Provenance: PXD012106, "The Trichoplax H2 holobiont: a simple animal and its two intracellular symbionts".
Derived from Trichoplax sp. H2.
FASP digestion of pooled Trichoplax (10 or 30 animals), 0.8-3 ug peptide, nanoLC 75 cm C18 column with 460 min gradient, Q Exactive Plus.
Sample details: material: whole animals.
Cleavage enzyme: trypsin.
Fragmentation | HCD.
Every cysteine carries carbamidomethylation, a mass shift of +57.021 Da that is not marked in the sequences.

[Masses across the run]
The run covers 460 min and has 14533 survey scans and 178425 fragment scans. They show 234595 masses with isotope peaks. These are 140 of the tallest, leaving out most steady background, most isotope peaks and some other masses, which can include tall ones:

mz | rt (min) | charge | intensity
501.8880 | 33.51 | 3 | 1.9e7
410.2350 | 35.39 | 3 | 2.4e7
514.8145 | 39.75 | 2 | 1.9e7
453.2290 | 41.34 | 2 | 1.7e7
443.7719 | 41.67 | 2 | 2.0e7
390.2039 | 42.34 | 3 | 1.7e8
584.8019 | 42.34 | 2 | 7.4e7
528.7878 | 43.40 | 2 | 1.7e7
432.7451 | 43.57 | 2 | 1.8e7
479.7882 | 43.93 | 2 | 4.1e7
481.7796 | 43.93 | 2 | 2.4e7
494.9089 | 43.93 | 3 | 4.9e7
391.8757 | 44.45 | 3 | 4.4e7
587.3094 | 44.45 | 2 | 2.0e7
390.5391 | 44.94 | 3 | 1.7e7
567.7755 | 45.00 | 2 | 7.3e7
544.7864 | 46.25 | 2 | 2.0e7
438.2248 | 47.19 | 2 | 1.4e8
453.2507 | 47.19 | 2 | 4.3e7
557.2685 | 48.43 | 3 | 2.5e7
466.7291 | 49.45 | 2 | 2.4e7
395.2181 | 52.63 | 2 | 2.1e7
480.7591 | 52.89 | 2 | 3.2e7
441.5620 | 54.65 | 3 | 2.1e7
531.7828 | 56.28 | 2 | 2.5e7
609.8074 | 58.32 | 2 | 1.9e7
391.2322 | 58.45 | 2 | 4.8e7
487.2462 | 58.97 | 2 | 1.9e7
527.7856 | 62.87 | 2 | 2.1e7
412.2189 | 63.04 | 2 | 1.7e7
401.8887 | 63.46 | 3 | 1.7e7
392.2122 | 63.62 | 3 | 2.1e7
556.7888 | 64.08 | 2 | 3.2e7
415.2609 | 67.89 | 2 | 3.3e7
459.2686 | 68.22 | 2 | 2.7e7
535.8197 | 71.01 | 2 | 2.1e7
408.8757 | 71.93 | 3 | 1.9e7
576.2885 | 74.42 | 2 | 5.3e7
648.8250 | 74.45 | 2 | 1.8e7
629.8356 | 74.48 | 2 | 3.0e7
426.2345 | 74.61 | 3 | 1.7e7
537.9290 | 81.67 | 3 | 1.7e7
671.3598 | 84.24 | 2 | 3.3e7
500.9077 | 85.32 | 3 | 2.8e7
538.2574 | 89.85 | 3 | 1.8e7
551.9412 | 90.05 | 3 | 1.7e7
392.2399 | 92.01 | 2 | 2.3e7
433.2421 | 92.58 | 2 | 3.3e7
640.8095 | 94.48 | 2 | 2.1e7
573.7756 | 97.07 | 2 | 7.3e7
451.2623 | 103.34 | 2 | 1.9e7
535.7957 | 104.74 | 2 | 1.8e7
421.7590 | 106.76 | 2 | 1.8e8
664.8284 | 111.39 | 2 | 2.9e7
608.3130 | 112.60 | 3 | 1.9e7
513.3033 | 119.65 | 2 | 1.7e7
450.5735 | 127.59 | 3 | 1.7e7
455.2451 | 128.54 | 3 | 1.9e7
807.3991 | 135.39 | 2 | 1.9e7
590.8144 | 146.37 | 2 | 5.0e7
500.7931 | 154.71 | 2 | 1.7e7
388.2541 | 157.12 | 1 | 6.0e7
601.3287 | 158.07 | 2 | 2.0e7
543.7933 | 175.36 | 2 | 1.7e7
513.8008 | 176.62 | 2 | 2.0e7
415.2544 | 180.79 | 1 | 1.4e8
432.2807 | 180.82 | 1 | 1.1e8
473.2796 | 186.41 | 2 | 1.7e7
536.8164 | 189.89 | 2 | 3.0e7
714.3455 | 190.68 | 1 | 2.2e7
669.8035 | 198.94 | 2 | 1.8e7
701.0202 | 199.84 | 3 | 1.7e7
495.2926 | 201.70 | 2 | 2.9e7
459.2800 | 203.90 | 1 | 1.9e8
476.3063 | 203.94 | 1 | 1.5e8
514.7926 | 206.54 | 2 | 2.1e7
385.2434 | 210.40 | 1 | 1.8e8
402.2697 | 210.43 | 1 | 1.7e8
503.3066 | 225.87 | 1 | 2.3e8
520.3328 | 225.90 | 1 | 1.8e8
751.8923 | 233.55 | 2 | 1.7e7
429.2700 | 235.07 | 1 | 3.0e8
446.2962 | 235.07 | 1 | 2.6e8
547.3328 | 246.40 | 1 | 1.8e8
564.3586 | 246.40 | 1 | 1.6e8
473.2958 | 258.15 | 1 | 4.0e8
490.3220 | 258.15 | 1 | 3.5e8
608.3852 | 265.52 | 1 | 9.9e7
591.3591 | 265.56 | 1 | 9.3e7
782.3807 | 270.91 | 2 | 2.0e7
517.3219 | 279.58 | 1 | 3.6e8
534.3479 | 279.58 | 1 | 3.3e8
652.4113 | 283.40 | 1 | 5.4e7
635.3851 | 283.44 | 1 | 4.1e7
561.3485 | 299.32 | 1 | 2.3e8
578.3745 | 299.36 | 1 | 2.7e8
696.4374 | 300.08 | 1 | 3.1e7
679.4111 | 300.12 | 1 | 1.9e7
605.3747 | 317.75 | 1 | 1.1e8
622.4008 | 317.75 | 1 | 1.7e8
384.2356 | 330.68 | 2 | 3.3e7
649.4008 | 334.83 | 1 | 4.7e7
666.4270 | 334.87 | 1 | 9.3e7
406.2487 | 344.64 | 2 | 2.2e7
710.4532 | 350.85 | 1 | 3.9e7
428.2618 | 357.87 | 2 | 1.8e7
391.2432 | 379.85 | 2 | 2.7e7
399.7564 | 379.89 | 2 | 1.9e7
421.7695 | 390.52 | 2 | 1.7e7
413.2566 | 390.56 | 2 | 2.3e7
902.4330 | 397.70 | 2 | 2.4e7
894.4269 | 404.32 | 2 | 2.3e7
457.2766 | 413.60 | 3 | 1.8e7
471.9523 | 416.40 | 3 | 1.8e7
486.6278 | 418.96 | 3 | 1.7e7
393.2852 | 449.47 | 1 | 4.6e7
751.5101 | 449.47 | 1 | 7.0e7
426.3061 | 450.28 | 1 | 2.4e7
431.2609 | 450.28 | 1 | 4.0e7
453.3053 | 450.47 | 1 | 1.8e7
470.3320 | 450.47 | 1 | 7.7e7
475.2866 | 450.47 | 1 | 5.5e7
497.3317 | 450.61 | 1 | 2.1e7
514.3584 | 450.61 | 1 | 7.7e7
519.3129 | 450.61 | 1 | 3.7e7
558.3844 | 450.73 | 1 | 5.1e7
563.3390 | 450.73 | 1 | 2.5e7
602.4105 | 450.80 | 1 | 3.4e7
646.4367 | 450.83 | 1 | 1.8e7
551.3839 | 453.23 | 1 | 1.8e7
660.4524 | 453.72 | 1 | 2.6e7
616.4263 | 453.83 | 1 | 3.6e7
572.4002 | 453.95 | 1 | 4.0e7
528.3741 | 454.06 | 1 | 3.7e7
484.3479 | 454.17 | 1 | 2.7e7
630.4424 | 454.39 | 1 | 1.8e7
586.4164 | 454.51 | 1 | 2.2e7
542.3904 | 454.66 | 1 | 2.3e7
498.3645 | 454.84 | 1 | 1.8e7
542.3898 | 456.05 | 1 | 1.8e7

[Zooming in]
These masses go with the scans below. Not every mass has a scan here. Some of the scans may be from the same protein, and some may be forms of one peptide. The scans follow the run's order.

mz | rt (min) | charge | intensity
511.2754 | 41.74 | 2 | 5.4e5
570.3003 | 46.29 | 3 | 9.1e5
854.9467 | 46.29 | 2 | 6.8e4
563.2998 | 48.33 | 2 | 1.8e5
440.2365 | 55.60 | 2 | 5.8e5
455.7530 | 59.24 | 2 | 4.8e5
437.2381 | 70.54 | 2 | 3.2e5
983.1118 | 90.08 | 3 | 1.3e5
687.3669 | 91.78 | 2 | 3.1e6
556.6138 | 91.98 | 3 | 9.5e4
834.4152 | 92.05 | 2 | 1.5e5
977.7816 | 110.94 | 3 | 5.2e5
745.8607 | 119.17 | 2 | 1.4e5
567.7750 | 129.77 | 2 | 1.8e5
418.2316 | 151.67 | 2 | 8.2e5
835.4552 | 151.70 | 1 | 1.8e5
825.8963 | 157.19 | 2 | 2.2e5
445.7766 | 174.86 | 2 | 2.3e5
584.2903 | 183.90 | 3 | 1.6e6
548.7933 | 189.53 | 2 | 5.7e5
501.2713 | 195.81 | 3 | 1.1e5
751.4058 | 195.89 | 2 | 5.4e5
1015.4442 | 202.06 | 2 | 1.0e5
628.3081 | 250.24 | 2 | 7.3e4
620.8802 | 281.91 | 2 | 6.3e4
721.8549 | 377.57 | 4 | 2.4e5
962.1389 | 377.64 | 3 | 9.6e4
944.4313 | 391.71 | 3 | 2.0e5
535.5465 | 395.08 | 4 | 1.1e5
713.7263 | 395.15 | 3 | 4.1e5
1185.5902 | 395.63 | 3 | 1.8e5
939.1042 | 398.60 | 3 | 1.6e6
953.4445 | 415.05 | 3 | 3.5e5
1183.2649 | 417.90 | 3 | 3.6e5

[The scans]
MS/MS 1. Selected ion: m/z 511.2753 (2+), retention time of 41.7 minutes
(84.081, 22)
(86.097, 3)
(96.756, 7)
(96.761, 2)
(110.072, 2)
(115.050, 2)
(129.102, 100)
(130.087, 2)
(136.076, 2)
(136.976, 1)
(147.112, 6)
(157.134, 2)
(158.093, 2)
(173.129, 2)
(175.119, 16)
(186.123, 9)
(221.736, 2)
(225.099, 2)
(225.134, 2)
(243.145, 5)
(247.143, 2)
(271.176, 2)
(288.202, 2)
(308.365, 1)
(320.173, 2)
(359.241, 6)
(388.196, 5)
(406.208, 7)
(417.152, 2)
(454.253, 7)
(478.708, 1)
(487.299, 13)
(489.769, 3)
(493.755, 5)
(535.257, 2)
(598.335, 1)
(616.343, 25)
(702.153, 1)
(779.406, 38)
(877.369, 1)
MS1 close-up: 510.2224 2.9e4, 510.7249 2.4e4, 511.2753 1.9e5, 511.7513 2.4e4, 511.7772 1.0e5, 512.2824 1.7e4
Call: GGKYEQAIR (99%)
From: Uncharacterized protein (TRIADDRAFT_24576, B3RTK8, Trichoplax adhaerens)
Identified fragments: 779.41 [y6], 616.34 [y5], 84.08 [immonium K-NH3], 175.12 [y1], 487.30 [y4], 186.12 [int(GK)], 406.21 [b4], 454.25 [y7++], 359.24 [y3], 388.20 [b4-H2O], 243.15 [b3], 86.10 [immonium L/I], 136.08 [immonium Y], 225.13 [b3-H2O], 271.18 [y2-NH3], 535.26 [b5], 158.09 [y1-NH3], 115.05 [b2], 288.20 [y2], 598.34 [y5-H2O]

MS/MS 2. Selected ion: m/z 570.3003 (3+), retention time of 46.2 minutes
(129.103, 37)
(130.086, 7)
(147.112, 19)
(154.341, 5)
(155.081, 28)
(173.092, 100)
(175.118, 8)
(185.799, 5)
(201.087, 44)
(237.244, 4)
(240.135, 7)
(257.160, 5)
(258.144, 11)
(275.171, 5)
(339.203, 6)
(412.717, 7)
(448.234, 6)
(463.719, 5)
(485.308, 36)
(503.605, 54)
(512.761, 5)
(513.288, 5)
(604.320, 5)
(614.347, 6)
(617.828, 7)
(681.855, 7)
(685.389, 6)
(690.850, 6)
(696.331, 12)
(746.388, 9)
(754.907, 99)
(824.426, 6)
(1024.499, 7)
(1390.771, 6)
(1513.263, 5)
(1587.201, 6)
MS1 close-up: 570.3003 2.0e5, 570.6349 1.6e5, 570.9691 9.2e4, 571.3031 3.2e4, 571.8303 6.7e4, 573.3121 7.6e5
Call: AEPTREPDKAEPLQK (99%)
From: Splicing factor 3A subunit 1 (TRIADDRAFT_19623, B3RL27, Trichoplax adhaerens)
Identified fragments: 173.09 [a2], 754.91 [y13++], 503.61 [y13+++], 201.09 [b2], 129.10 [y1-H2O], 485.31 [y4], 147.11 [y1], 696.33 [int(PTREPD)], 258.14 [y2-NH3], 746.39 [y13-NH3++], 130.09 [y1-NH3], 1024.50 [b9], 339.20 [int(PLQ)], 685.39 [y6], 614.35 [y5], 513.29 [y9++], 512.76 [b9++], 257.16 [y2-H2O], 275.17 [y2]

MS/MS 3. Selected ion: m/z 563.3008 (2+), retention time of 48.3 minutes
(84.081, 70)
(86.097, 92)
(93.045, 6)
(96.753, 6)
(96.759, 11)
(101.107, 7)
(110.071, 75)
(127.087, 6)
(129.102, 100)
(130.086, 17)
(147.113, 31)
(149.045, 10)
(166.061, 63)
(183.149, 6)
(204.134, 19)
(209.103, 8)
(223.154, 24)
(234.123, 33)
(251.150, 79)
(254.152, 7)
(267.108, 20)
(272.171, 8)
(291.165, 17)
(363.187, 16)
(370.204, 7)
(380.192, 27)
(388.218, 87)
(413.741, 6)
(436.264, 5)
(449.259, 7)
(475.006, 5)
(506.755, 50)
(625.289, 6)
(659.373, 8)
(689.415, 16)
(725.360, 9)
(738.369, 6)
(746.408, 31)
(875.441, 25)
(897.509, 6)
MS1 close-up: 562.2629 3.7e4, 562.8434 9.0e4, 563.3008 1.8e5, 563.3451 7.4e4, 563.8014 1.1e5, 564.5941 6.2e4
Call: IHESTGLPSGK (99%)
From: Splicing factor 3A subunit 1 (TRIADDRAFT_19623, B3RL27, Trichoplax adhaerens)
Identified fragments: 129.10 [y1-H2O], 86.10 [immonium L/I], 388.22 [y4], 251.15 [b2], 110.07 [immonium H], 84.08 [immonium K-NH3], 506.76 [y10++], 147.11 [y1], 746.41 [y8], 380.19 [b3], 875.44 [y9], 223.15 [a2], 267.11 [int(HE)], 204.13 [y2], 130.09 [y1-NH3], 291.17 [y3], 659.37 [y7], 370.20 [y4-H2O], 101.11 [immonium K], 625.29 [b6], 738.37 [b7]

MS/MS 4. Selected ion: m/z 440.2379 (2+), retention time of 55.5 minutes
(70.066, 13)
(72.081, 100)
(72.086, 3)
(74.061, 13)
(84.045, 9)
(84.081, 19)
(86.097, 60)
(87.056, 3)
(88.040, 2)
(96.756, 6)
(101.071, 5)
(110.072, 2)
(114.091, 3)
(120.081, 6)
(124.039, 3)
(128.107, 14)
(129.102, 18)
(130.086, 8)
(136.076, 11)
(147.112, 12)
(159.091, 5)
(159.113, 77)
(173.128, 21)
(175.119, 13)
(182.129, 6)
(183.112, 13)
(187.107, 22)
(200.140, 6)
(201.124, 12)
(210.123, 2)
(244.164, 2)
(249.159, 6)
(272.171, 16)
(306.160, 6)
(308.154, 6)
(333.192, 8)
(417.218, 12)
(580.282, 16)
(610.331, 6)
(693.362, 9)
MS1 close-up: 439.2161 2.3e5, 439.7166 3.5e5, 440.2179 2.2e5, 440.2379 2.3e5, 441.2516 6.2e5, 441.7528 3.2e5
Call: SVLYQNR (90%)
From: Uncharacterized protein (TRIADDRAFT_24576, B3RTK8, Trichoplax adhaerens)
Identified fragments: 72.08 [immonium V], 159.11 [a2], 86.10 [immonium L/I], 187.11 [b2], 580.28 [y4], 175.12 [y1], 417.22 [y3], 136.08 [immonium Y], 84.05 [immonium Q-NH3], 693.36 [y5], 101.07 [immonium Q], 87.06 [immonium N]

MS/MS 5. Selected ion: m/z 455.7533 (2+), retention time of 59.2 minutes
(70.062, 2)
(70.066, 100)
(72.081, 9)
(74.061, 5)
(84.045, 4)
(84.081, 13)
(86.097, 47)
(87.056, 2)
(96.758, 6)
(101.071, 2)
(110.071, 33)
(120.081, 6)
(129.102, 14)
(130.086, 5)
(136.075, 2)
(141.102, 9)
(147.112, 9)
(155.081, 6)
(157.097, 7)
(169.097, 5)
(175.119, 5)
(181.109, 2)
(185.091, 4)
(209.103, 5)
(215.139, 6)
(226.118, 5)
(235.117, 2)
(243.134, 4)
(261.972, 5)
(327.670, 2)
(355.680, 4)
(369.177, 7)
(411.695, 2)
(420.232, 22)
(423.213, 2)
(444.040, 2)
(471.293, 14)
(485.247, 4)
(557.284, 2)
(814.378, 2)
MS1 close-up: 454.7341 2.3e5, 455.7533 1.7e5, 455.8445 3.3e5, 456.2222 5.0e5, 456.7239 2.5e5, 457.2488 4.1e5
Call: APGVDPQVK (98%)
From: CCR4-NOT transcription complex subunit 2 (TRIADDRAFT_51117, B3SC17, Trichoplax adhaerens)
Identified fragments: 70.07 [immonium P], 420.23 [y8++], 471.29 [y4], 129.10 [y1-H2O], 84.08 [immonium K-NH3], 147.11 [y1], 141.10 [a2], 72.08 [immonium V], 369.18 [int(PGVD)], 157.10 [int(GV)], 155.08 [int(PG)], 130.09 [y1-NH3], 169.10 [b2], 226.12 [b3], 84.05 [immonium Q-NH3], 101.07 [immonium Q]

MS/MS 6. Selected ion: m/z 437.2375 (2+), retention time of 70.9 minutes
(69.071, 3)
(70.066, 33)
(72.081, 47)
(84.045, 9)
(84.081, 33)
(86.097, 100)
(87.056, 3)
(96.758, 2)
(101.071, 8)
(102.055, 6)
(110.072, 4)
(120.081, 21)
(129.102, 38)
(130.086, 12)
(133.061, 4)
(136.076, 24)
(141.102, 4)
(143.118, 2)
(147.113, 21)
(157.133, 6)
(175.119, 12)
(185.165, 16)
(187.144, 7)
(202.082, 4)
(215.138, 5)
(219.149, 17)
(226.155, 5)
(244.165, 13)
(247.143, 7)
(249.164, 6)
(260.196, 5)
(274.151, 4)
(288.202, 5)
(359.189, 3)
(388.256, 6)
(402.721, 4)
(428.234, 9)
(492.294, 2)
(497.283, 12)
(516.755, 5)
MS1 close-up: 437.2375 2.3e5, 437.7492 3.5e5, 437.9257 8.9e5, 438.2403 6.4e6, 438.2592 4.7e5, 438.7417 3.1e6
Call: QDIEAGIK (50%); else something else (50%)
From: Uncharacterized protein (TRIADDRAFT_24576, B3RTK8, Trichoplax adhaerens), if the peptide is right
Identified fragments: 86.10 [immonium L/I], 129.10 [y1-H2O], 84.08 [immonium K-NH3], 147.11 [y1], 130.09 [y1-NH3], 84.05 [immonium E-H2O], 428.23 [precursor-H2O++], 101.07 [a1], 388.26 [y4], 102.06 [immonium E], 260.20 [y2]

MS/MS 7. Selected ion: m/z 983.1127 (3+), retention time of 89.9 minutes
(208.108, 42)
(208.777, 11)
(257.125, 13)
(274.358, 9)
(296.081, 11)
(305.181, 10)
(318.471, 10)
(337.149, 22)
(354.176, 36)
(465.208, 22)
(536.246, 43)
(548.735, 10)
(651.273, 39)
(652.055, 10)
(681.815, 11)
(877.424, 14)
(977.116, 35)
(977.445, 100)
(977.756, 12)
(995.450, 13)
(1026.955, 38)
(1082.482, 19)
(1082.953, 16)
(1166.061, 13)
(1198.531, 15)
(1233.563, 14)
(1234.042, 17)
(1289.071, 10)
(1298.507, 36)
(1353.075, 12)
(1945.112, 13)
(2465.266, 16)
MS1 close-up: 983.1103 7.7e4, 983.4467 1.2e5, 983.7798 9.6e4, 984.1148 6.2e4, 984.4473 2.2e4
Call: QPQQADVQPVVSDEKSDQTDDANM[+15.9949]SAK (60%); else something else (40%)
From: Uncharacterized protein (TRIADDRAFT_24576, B3RTK8, Trichoplax adhaerens), if the peptide is right
Identified fragments: 977.45 [precursor-NH3+++], 536.25 [b5-NH3], 208.11 [b2-H2O], 651.27 [b6-NH3], 1026.96 [y19++], 354.18 [b3], 1298.51 [y12], 977.12 [precursor-H2O+++], 465.21 [b4-NH3], 337.15 [b3-NH3], 1082.48 [y20-NH3++], 1233.56 [y23++], 877.42 [b8-H2O], 257.13 [int(QQ)], 1353.08 [y25-NH3++], 1289.07 [y24-NH3++], 548.74 [y10++], 305.18 [y3]

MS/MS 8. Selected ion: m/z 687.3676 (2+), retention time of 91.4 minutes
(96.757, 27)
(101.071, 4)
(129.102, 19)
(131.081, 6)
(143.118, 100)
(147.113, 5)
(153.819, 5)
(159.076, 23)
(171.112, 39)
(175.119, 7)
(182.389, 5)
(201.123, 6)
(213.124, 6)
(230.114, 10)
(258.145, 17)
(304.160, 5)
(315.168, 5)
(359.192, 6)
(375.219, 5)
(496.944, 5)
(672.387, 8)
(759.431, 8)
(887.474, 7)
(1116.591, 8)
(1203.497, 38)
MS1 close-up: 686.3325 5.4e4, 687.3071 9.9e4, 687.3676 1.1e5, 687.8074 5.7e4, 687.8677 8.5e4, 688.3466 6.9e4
Call: SAVTQQSPSLVEK (99%)
From: Uncharacterized protein (TRIADDRAFT_24576, B3RTK8, Trichoplax adhaerens)
Identified fragments: 159.08 [b2], 129.10 [y1-H2O], 258.15 [b3], 759.43 [y7], 672.39 [y6], 1116.59 [y10], 887.47 [y8], 131.08 [a2], 359.19 [b4], 375.22 [y3], 147.11 [y1], 101.07 [immonium Q]

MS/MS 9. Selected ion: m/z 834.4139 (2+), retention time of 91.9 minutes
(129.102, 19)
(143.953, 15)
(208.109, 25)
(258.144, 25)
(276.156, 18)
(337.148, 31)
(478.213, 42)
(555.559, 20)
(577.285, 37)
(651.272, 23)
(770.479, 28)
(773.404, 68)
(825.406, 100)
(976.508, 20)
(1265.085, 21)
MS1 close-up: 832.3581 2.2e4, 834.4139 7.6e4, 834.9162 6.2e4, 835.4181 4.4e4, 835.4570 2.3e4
Call: QPQQADVQPVVSDEK (90%)
From: Uncharacterized protein (TRIADDRAFT_24576, B3RTK8, Trichoplax adhaerens)
Identified fragments: 825.41 [precursor-H2O++], 773.40 [y7], 478.21 [y4], 577.29 [y5], 337.15 [b3-NH3], 258.14 [y2-H2O], 208.11 [b2-H2O], 651.27 [b6-NH3], 129.10 [y1-H2O], 276.16 [y2]

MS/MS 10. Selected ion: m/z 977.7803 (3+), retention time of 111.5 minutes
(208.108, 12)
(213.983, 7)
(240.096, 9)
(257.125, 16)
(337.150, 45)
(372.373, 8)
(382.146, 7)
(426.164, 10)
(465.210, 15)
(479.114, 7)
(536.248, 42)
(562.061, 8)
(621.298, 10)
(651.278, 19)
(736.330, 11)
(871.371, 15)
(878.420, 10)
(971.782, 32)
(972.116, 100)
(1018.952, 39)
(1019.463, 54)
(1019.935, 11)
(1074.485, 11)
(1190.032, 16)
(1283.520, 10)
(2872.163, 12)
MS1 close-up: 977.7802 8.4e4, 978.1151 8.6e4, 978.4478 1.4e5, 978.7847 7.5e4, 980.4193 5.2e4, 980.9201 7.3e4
Call: QPQQADVQPVVSDEKSDQTDDANMSAK (60%); else something else (40%)
From: Uncharacterized protein (TRIADDRAFT_24576, B3RTK8, Trichoplax adhaerens), if the peptide is right
Identified fragments: 972.12 [precursor-NH3+++], 1019.46 [y19++ isotope], 337.15 [b3-NH3], 536.25 [b5-NH3], 1018.95 [y19++], 971.78 [precursor-H2O+++], 651.28 [b6-NH3], 1190.03 [y22++], 257.13 [int(QQ)], 465.21 [b4-NH3], 871.37 [y16++], 208.11 [b2-H2O], 736.33 [y7], 1074.49 [y20-NH3++], 621.30 [y6]

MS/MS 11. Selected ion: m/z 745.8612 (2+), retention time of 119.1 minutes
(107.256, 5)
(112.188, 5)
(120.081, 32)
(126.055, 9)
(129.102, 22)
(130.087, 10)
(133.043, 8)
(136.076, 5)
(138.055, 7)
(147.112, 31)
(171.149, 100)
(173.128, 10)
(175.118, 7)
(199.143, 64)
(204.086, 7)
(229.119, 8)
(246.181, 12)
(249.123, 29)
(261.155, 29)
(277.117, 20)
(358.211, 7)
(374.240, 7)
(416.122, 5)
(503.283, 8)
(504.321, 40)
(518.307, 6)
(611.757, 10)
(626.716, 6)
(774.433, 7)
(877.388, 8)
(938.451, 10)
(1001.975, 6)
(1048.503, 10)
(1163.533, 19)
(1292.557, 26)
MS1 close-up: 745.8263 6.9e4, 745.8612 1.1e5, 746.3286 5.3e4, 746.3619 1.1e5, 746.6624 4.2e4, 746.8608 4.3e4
Call: VVEDCNSALELNK (99%)
From: Uncharacterized protein (TRIADDRAFT_24576, B3RTK8, Trichoplax adhaerens)
Identified fragments: 171.15 [a2], 199.14 [b2], 147.11 [y1], 261.16 [y2], 129.10 [y1-H2O], 1163.53 [y10], 130.09 [y1-NH3], 1048.50 [y9], 133.04 [immonium C(cam)], 503.28 [y4], 229.12 [int(VE)], 774.43 [y7], 374.24 [y3]

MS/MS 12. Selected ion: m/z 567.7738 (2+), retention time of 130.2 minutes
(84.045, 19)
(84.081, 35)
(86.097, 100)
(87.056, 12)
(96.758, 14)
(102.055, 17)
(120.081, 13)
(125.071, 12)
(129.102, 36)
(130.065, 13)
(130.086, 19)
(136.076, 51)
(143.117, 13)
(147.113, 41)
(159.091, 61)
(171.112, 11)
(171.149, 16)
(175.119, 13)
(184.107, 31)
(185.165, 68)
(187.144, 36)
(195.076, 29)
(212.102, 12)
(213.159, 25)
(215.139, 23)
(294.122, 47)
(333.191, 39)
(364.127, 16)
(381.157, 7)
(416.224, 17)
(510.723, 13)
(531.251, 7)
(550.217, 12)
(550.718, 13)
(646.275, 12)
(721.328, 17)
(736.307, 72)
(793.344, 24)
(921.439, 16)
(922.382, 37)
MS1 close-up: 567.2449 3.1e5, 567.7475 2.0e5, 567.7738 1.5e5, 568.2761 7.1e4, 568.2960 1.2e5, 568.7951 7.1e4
Call: VLEFDDGSPR (99%)
From: Uncharacterized protein (TRIADDRAFT_24576, B3RTK8, Trichoplax adhaerens)
Identified fragments: 86.10 [immonium L/I], 185.17 [a2], 922.38 [y8], 213.16 [b2], 793.34 [y7], 84.05 [immonium E-H2O], 416.22 [y4], 102.06 [immonium E], 120.08 [immonium F], 175.12 [y1], 646.28 [y6], 531.25 [y5]

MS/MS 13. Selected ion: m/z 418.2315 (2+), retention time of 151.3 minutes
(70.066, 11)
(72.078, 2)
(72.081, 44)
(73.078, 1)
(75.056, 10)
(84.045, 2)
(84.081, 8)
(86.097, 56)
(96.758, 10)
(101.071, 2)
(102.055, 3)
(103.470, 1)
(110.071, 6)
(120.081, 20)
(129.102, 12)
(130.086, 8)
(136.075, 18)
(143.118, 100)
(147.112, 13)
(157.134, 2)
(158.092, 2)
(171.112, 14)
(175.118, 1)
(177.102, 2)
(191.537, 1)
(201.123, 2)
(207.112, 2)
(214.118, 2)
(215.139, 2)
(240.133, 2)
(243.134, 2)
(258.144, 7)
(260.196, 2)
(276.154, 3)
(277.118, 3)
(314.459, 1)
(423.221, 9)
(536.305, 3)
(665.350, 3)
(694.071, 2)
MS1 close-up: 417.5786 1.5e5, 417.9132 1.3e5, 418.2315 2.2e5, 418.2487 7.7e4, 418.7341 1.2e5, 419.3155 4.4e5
Call: GIELFEK (99%)
From: Uncharacterized protein (TRIADDRAFT_24576, B3RTK8, Trichoplax adhaerens)
Identified fragments: 143.12 [a2], 86.10 [immonium L/I], 120.08 [immonium F], 171.11 [b2], 147.11 [y1], 129.10 [y1-H2O], 423.22 [y3], 84.08 [immonium K-NH3], 130.09 [y1-NH3], 258.14 [y2-H2O], 276.15 [y2], 536.31 [y4], 665.35 [y5], 102.06 [immonium E], 277.12 [int(FE)], 84.05 [immonium E-H2O], 243.13 [int(IE)], 215.14 [int(IE-CO)]

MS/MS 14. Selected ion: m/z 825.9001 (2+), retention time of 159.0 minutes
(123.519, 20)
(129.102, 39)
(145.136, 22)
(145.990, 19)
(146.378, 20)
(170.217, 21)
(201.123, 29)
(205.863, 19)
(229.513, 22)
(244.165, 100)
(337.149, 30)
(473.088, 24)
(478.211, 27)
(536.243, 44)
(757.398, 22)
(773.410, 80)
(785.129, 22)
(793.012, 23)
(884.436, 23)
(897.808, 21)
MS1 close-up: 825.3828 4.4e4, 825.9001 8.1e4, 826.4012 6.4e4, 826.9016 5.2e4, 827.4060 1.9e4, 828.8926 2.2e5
Call: [-17.0265]-QPQQADVQPVVSDEK (90%)
From: Uncharacterized protein (TRIADDRAFT_24576, B3RTK8, Trichoplax adhaerens)
Identified fragments: 773.41 [y7], 536.24 [b5], 129.10 [y1-H2O], 337.15 [b3], 478.21 [y4], 884.44 [y8-NH3]

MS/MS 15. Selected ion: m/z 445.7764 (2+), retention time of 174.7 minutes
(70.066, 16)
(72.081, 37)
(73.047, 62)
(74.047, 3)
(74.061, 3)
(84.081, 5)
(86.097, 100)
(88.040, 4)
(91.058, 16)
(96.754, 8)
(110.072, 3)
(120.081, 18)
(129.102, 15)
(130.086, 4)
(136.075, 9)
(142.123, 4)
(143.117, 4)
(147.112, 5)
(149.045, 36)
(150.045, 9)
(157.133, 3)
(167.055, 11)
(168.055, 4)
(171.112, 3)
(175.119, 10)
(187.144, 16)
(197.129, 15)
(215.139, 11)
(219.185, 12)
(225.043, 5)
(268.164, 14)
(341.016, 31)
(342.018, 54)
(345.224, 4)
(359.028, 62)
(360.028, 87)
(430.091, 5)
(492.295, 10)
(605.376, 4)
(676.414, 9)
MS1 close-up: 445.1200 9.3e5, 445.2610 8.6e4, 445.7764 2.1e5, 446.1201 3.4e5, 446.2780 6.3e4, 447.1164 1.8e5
Call: LTALFVAR (99%)
From: Splicing factor 3A subunit 1 (TRIADDRAFT_19623, B3RL27, Trichoplax adhaerens)
Identified fragments: 86.10 [immonium L/I], 72.08 [immonium V], 120.08 [immonium F], 187.14 [a2], 197.13 [b2-H2O], 268.16 [b3-H2O], 215.14 [b2], 492.30 [y4], 175.12 [y1], 676.41 [y6], 345.22 [y3], 605.38 [y5], 74.06 [immonium T]

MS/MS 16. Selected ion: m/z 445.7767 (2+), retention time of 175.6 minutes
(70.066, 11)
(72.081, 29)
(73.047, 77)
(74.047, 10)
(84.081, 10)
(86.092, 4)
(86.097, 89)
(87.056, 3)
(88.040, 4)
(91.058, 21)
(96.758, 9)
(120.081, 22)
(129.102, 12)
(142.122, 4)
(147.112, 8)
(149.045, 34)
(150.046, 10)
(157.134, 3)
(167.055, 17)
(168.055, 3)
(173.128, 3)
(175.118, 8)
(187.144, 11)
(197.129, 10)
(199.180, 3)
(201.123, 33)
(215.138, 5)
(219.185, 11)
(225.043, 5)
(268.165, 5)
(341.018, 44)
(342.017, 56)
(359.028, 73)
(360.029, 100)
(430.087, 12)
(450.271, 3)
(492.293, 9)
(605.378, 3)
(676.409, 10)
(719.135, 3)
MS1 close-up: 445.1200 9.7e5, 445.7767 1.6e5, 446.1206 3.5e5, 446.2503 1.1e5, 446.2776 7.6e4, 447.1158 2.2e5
The same precursor as scan 15. Recurring here: that scan's b2, y1, y4, y5 and y6.
Call: LTALFVAR (95%)
From: Splicing factor 3A subunit 1 (TRIADDRAFT_19623, B3RL27, Trichoplax adhaerens)
Identified fragments: 86.10 [immonium L/I], 72.08 [immonium V], 120.08 [immonium F], 187.14 [a2], 197.13 [b2-H2O], 676.41 [y6], 492.29 [y4], 175.12 [y1], 268.17 [b3-H2O], 215.14 [b2], 605.38 [y5]

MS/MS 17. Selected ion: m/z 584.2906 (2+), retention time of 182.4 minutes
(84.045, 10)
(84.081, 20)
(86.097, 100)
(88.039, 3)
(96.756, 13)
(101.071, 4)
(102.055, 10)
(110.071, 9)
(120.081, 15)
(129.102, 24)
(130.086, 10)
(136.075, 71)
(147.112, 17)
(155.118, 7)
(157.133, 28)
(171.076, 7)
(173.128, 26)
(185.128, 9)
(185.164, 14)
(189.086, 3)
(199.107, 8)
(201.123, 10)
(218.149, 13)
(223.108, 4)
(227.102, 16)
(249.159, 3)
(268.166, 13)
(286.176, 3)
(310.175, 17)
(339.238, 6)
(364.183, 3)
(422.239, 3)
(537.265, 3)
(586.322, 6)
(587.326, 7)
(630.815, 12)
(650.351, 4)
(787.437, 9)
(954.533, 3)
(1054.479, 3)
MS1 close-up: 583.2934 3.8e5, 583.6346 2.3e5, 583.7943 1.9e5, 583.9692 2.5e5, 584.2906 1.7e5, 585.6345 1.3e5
Call: LSDAMLDFQK (99%)
From: Uncharacterized protein (TRIADDRAFT_24576, B3RTK8, Trichoplax adhaerens)
Identified fragments: 86.10 [immonium L/I], 173.13 [a2], 129.10 [y1-H2O], 84.08 [immonium K-NH3], 147.11 [y1], 120.08 [immonium F], 130.09 [y1-NH3], 84.05 [immonium Q-NH3], 201.12 [b2], 650.35 [y5], 101.07 [immonium Q], 422.24 [y3], 537.27 [y4], 88.04 [immonium D], 1054.48 [y9]

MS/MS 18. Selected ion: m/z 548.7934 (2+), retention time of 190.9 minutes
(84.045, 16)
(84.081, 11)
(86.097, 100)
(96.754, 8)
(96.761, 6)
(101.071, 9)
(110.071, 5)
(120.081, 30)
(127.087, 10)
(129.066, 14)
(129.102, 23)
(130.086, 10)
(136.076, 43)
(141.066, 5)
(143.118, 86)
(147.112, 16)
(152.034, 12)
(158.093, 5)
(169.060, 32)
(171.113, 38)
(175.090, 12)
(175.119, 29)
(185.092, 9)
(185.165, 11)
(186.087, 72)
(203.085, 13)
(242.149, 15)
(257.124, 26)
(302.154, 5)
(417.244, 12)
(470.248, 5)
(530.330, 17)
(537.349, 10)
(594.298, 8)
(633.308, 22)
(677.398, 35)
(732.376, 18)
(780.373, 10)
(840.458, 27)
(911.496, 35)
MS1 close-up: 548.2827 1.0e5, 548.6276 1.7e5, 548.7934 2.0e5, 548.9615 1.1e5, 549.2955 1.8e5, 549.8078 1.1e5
Call: GQAYFLLER (99%)
From: Uncharacterized protein (TRIADDRAFT_24576, B3RTK8, Trichoplax adhaerens)
Identified fragments: 86.10 [immonium L/I], 186.09 [b2], 136.08 [immonium Y], 677.40 [y5], 911.50 [y7], 169.06 [b2-NH3], 120.08 [immonium F], 175.12 [y1], 840.46 [y6], 257.12 [b3], 530.33 [y4], 84.05 [immonium E-H2O], 417.24 [y3], 101.07 [immonium Q], 158.09 [a2]

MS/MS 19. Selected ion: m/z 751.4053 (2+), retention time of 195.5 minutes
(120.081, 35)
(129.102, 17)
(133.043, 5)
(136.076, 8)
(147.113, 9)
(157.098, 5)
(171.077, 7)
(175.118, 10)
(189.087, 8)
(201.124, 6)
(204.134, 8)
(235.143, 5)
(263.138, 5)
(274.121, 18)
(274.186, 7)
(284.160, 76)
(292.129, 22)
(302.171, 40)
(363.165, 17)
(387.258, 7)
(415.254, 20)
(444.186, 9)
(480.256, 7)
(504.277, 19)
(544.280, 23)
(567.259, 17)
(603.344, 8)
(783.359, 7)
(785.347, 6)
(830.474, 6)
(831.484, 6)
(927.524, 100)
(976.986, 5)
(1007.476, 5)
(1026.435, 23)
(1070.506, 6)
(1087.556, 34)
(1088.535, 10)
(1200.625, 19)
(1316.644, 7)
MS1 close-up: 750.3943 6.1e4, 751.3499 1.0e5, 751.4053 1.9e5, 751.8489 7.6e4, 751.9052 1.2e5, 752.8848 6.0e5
Call: TSIICPGAVVSNVGK (99%)
From: Dehydrogenase/reductase SDR family member 7 (TRIADDRAFT_30118, B3S6T5, Trichoplax adhaerens)
Identified fragments: 927.52 [y10], 284.16 [b3-H2O], 302.17 [b3], 1087.56 [y11], 544.28 [y11++], 415.25 [b4], 504.28 [y5], 274.12 [int(IC)], 129.10 [y1-H2O], 147.11 [y1], 189.09 [b2], 204.13 [y2], 603.34 [y6], 171.08 [b2-H2O], 387.26 [a4], 201.12 [int(SI)], 831.48 [y9 isotope], 830.47 [y9], 133.04 [immonium C(cam)], 157.10 [int(VG)]

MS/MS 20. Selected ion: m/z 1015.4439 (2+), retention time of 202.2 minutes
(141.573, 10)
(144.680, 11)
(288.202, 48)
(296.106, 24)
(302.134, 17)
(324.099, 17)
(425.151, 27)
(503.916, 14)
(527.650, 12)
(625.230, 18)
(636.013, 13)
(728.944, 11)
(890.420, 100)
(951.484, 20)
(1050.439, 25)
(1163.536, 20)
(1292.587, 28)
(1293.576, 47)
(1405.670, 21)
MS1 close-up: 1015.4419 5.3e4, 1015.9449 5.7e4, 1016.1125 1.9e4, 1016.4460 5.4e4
Call: CYTEAIELCPSSESDIR (99%)
From: Uncharacterized protein (TRIADDRAFT_24576, B3RTK8, Trichoplax adhaerens)
Identified fragments: 890.42 [y8], 288.20 [y2], 1292.59 [y11], 425.15 [b3], 1050.44 [y9], 296.11 [a2], 1405.67 [y12], 1163.54 [y10], 625.23 [b5], 324.10 [b2], 302.13 [int(TEA)]

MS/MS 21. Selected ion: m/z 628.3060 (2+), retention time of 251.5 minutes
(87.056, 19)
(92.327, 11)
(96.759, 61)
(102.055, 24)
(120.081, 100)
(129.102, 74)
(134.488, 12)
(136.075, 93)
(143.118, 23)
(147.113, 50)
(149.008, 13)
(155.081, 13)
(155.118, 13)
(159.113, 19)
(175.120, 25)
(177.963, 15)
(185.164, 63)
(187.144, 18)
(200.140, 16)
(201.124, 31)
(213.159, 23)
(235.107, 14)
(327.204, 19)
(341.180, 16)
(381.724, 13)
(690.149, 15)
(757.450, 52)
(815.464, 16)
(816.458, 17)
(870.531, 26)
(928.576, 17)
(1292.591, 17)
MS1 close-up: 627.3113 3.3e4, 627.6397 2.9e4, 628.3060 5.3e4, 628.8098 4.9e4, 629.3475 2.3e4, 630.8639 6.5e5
Call: none found

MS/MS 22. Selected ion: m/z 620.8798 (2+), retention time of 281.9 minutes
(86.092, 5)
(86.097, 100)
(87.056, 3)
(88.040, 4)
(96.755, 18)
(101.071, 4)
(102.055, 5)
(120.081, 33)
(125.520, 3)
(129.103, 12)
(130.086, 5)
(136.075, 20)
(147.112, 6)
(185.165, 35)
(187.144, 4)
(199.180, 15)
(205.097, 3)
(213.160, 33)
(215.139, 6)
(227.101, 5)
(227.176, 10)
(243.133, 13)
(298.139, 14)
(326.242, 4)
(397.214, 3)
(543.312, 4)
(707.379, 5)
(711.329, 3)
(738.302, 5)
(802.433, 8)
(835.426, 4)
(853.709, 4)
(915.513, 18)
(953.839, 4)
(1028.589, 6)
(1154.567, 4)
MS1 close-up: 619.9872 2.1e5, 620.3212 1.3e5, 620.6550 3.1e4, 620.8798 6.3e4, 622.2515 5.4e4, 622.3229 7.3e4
Call: IVILDLADIQK (90%)
From: Dehydrogenase/reductase SDR family member 7 (TRIADDRAFT_30118, B3S6T5, Trichoplax adhaerens)
Identified fragments: 86.10 [immonium L/I], 185.17 [a2], 213.16 [b2], 915.51 [y8], 199.18 [int(IL-CO)], 129.10 [y1-H2O], 227.18 [int(IL)], 802.43 [y7], 147.11 [y1], 1028.59 [y9], 130.09 [y1-NH3], 326.24 [b3], 88.04 [immonium D], 101.07 [immonium Q]

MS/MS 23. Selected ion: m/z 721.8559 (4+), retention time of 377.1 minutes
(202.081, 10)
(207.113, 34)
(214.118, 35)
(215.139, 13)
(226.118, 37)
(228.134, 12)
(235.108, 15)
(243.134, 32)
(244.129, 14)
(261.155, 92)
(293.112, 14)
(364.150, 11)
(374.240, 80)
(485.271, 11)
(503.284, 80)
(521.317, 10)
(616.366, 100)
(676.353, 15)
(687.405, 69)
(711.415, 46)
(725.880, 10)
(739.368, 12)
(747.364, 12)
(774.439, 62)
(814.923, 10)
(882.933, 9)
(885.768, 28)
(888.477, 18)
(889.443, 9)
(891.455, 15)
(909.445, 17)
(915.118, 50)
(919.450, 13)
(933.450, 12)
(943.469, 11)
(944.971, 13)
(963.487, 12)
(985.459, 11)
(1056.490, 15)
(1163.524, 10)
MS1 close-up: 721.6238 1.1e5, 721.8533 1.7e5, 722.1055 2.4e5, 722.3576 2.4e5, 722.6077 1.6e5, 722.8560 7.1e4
Relative to scan 11, the neutral mass is about 1393.69 Da heavier. The peaks in common include scan 11's y2, y3, y4, y7 and y10.
Call: AAAYEQLKEFDKVVEDCNSALELNK (90%)
From: Uncharacterized protein (TRIADDRAFT_24576, B3RTK8, Trichoplax adhaerens)
Identified fragments: 616.37 [y5], 261.16 [y2], 374.24 [y3], 503.28 [y4], 687.41 [y6], 774.44 [y7], 214.12 [b3], 207.11 [int(AY-CO)], 243.13 [int(LE)], 888.48 [y8], 235.11 [int(AY)], 244.13 [y2-NH3], 293.11 [int(YE)], 215.14 [int(LE-CO)], 747.36 [b7], 228.13 [int(LN)], 364.15 [int(AYE)], 485.27 [y4-H2O], 1163.52 [y10], 202.08 [int(NS)]

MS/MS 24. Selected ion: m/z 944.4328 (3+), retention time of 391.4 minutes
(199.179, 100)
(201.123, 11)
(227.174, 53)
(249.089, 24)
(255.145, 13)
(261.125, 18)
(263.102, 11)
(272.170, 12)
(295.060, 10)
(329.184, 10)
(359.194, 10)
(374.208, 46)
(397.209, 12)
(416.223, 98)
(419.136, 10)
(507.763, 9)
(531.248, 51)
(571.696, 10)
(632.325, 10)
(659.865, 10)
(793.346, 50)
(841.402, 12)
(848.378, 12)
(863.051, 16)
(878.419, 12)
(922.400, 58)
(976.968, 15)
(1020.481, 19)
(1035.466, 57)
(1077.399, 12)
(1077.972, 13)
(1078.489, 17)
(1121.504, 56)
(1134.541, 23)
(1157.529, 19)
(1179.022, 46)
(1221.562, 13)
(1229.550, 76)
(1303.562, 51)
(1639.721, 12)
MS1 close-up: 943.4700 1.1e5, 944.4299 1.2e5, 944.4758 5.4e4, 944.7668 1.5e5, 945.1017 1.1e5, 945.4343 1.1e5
Against scan 12, this peptide measures about 1696.74 Da heavier. The peaks in common include scan 12's y4, y5, y7 and y8.
Call: LLM[+15.9949]TDSDSALEDFDKVLEFDDGSPR (99%)
From: Uncharacterized protein (TRIADDRAFT_24576, B3RTK8, Trichoplax adhaerens)
Identified fragments: 199.18 [a2], 416.22 [y4], 1229.55 [y22++], 922.40 [y8], 1035.47 [y9], 1121.50 [y20++], 227.17 [b2], 531.25 [y5], 793.35 [y7], 374.21 [b3], 1179.02 [y21++], 249.09 [int(M[+15.9949]T)], 1134.54 [y10], 1020.48 [y18++], 261.13 [int(LM[+15.9949])], 976.97 [y17++], 255.15 [y2-NH3], 272.17 [y2], 263.10 [int(DF)]

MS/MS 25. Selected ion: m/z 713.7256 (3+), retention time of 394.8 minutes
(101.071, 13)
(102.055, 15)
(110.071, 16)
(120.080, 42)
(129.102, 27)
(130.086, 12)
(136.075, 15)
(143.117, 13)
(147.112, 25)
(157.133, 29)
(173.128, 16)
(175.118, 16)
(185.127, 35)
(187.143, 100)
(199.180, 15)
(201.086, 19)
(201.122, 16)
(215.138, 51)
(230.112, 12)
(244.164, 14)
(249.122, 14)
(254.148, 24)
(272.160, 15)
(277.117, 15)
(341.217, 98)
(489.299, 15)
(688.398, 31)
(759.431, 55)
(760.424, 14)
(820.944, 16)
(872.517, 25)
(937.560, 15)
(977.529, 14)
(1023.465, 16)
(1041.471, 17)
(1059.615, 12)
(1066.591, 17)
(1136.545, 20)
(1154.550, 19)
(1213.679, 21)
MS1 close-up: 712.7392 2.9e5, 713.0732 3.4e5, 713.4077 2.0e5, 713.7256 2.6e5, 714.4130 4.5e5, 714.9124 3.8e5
Call: AESDLSHTLSLLIAAQTQIK (90%)
From: Uncharacterized protein (TRIADDRAFT_24576, B3RTK8, Trichoplax adhaerens)
Identified fragments: 759.43 [y7], 688.40 [y6], 129.10 [y1-H2O], 147.11 [y1], 872.52 [y8], 1136.55 [b11-H2O], 1154.55 [b11], 201.09 [b2], 1041.47 [b10], 1023.47 [b10-H2O], 110.07 [immonium H], 489.30 [y4], 102.06 [immonium E], 101.07 [immonium Q], 130.09 [y1-NH3]

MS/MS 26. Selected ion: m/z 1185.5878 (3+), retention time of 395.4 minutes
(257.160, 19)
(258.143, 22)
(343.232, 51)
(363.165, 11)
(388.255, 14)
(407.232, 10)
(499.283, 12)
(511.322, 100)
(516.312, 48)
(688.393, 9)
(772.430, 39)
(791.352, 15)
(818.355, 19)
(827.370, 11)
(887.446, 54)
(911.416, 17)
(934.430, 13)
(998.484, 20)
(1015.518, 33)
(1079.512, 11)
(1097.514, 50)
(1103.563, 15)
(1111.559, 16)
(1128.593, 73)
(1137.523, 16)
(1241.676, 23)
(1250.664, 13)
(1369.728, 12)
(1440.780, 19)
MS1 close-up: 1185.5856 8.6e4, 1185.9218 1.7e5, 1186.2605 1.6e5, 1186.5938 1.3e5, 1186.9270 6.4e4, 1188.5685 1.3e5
Call: TFEDALEKYPNSADAVSLYAQILQDQQQLQK (90%)
From: Uncharacterized protein (TRIADDRAFT_24576, B3RTK8, Trichoplax adhaerens)
Identified fragments: 1128.59 [y9], 887.45 [y7], 1097.51 [b9], 516.31 [y4], 772.43 [y6], 1015.52 [y8], 1241.68 [y10], 258.14 [y2-NH3], 998.48 [y8-NH3], 1440.78 [y12], 257.16 [y2-H2O], 818.36 [b15-NH3++], 911.42 [b17-NH3++], 1111.56 [y9-NH3], 791.35 [b14++], 388.26 [y3], 1369.73 [y11], 499.28 [y4-NH3], 1079.51 [b9-H2O], 363.17 [int(YAQ)]

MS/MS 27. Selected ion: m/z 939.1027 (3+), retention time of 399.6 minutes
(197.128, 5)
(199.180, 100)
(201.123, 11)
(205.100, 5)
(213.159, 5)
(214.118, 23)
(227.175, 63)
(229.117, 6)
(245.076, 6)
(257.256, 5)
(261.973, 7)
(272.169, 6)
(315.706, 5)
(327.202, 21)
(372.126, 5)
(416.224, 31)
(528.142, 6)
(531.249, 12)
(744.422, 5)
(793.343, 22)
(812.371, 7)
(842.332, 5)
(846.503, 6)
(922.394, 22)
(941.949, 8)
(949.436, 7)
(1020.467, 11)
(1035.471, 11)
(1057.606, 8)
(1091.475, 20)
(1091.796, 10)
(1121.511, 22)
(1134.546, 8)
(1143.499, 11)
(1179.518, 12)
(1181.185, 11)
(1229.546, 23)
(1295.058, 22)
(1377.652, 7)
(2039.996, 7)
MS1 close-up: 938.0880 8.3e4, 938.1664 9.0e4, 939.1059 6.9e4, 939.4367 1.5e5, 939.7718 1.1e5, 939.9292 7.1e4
Relative to scan 24, this peptide measures about 15.99 Da lighter. The peaks in common include that scan's y5, y7, y8, y9, y10, y18++, y20++ and y22++.
Call: LLMTDSDSALEDFDKVLEFDDGSPR (99%)
From: Uncharacterized protein (TRIADDRAFT_24576, B3RTK8, Trichoplax adhaerens)
Identified fragments: 199.18 [a2], 227.18 [b2], 416.22 [y4], 1229.55 [y22++], 1295.06 [y23++], 922.39 [y8], 1121.51 [y20++], 793.34 [y7], 531.25 [y5], 1020.47 [y18++], 1035.47 [y9], 1134.55 [y10], 1377.65 [y12], 2040.00 [y18], 272.17 [y2], 245.08 [int(ED)], 213.16 [int(VL)]

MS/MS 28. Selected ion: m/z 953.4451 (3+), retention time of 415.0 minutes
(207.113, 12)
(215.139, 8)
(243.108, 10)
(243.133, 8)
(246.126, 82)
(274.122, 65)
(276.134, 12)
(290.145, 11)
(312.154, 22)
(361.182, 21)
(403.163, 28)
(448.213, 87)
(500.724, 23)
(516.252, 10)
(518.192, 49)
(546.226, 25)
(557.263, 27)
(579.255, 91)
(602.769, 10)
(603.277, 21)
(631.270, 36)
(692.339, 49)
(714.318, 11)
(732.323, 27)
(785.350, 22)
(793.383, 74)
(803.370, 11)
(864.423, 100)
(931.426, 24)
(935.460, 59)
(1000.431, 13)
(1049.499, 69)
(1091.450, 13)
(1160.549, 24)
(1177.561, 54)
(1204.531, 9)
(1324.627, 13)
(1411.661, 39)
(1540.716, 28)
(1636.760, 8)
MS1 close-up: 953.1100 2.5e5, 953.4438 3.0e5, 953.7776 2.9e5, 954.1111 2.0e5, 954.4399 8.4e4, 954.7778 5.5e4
Call: CLEDLTAQCILESFQNAATIMSADR at M+1 (99%)
From: Uncharacterized protein (TRIADDRAFT_24576, B3RTK8, Trichoplax adhaerens)
Identified fragments: 864.42 [y8], 579.26 [y5], 448.21 [y4], 246.13 [a2], 793.38 [y7], 1049.50 [y10], 274.12 [b2], 935.46 [y9], 1177.56 [y11], 518.19 [b4], 692.34 [y6], 1411.66 [y13], 631.27 [b5], 403.16 [b3], 1540.72 [y14], 732.32 [b6], 931.43 [b8], 785.35 [b7-H2O], 603.28 [a5], 361.18 [y3], 1091.45 [b9], 1324.63 [y12], 276.13 [int(FQ)], 714.32 [b6-H2O], 290.15 [y2], 516.25 [y10-H2O++], 243.11 [int(QN)], 1204.53 [b10], 1636.76 [y15-NH3], 215.14 [int(LT)], 243.13 [int(LE)]

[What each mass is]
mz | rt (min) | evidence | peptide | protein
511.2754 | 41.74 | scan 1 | GGKYEQAIR | Uncharacterized protein (B3RTK8)
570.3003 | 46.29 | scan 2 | AEPTREPDKAEPLQK | Splicing factor 3A subunit 1 (B3RL27)
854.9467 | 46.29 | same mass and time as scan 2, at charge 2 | AEPTREPDKAEPLQK | Splicing factor 3A subunit 1 (B3RL27)
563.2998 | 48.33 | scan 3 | IHESTGLPSGK | Splicing factor 3A subunit 1 (B3RL27)
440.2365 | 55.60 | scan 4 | SVLYQNR | Uncharacterized protein (B3RTK8)
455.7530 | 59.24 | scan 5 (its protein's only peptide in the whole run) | APGVDPQVK | CCR4-NOT transcription complex subunit 2 (B3SC17) (rests on one peptide)
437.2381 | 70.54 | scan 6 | QDIEAGIK (uncertain) | Uncharacterized protein (B3RTK8), if the peptide is right
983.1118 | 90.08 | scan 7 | QPQQADVQPVVSDEKSDQTDDANM[+15.9949]SAK (uncertain) | Uncharacterized protein (B3RTK8), if the peptide is right
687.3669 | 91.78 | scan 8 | SAVTQQSPSLVEK | Uncharacterized protein (B3RTK8)
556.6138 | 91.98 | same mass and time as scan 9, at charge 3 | QPQQADVQPVVSDEK | Uncharacterized protein (B3RTK8)
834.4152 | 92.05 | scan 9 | QPQQADVQPVVSDEK | Uncharacterized protein (B3RTK8)
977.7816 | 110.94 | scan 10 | QPQQADVQPVVSDEKSDQTDDANMSAK (uncertain) | Uncharacterized protein (B3RTK8), if the peptide is right
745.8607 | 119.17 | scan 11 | VVEDCNSALELNK | Uncharacterized protein (B3RTK8)
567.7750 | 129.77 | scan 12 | VLEFDDGSPR | Uncharacterized protein (B3RTK8)
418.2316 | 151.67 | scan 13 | GIELFEK | Uncharacterized protein (B3RTK8)
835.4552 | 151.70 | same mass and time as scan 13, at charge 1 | GIELFEK | Uncharacterized protein (B3RTK8)
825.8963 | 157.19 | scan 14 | [-17.0265]-QPQQADVQPVVSDEK | Uncharacterized protein (B3RTK8)
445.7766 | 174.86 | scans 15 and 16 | LTALFVAR | Splicing factor 3A subunit 1 (B3RL27)
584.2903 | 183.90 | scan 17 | LSDAMLDFQK | Uncharacterized protein (B3RTK8)
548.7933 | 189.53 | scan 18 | GQAYFLLER | Uncharacterized protein (B3RTK8)
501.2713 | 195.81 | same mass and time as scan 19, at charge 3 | TSIICPGAVVSNVGK | Dehydrogenase/reductase SDR family member 7 (B3S6T5)
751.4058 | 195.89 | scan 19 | TSIICPGAVVSNVGK | Dehydrogenase/reductase SDR family member 7 (B3S6T5)
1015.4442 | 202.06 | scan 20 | CYTEAIELCPSSESDIR | Uncharacterized protein (B3RTK8)
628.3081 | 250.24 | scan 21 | no label | -
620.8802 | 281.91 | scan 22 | IVILDLADIQK | Dehydrogenase/reductase SDR family member 7 (B3S6T5)
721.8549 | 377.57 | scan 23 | AAAYEQLKEFDKVVEDCNSALELNK | Uncharacterized protein (B3RTK8)
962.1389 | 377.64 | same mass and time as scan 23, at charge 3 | AAAYEQLKEFDKVVEDCNSALELNK | Uncharacterized protein (B3RTK8)
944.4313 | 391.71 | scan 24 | LLM[+15.9949]TDSDSALEDFDKVLEFDDGSPR | Uncharacterized protein (B3RTK8)
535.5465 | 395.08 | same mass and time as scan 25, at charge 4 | AESDLSHTLSLLIAAQTQIK | Uncharacterized protein (B3RTK8)
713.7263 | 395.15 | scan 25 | AESDLSHTLSLLIAAQTQIK | Uncharacterized protein (B3RTK8)
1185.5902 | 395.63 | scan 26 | TFEDALEKYPNSADAVSLYAQILQDQQQLQK | Uncharacterized protein (B3RTK8)
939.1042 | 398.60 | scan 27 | LLMTDSDSALEDFDKVLEFDDGSPR | Uncharacterized protein (B3RTK8)
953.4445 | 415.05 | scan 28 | CLEDLTAQCILESFQNAATIMSADR at M+1 | Uncharacterized protein (B3RTK8)
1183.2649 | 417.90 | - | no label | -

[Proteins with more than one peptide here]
- Scans 1, 4, 8, 9, 11, 12, 13, 14, 17, 18, 20, 23, 24, 25, 26, 27 and 28: 15 peptides of Uncharacterized protein (TRIADDRAFT_24576, B3RTK8, Trichoplax adhaerens). These scans cover residues 52-66, 94-151, 173-197, 298-322, 366-384, 406-418, 422-452, 522-528 and 535-554 of its 567 residues. Scans 6, 7 and 10 may belong here too.
- Scans 2, 3, 15 and 16: 3 peptides of Splicing factor 3A subunit 1 (TRIADDRAFT_19623, B3RL27, Trichoplax adhaerens). These scans cover residues 141-148, 612-626 and 689-699 of its 738 residues.
- Scans 19 and 22: 2 peptides of Dehydrogenase/reductase SDR family member 7 (TRIADDRAFT_30118, B3S6T5, Trichoplax adhaerens). These scans cover residues 99-109 and 223-237 of its 303 residues.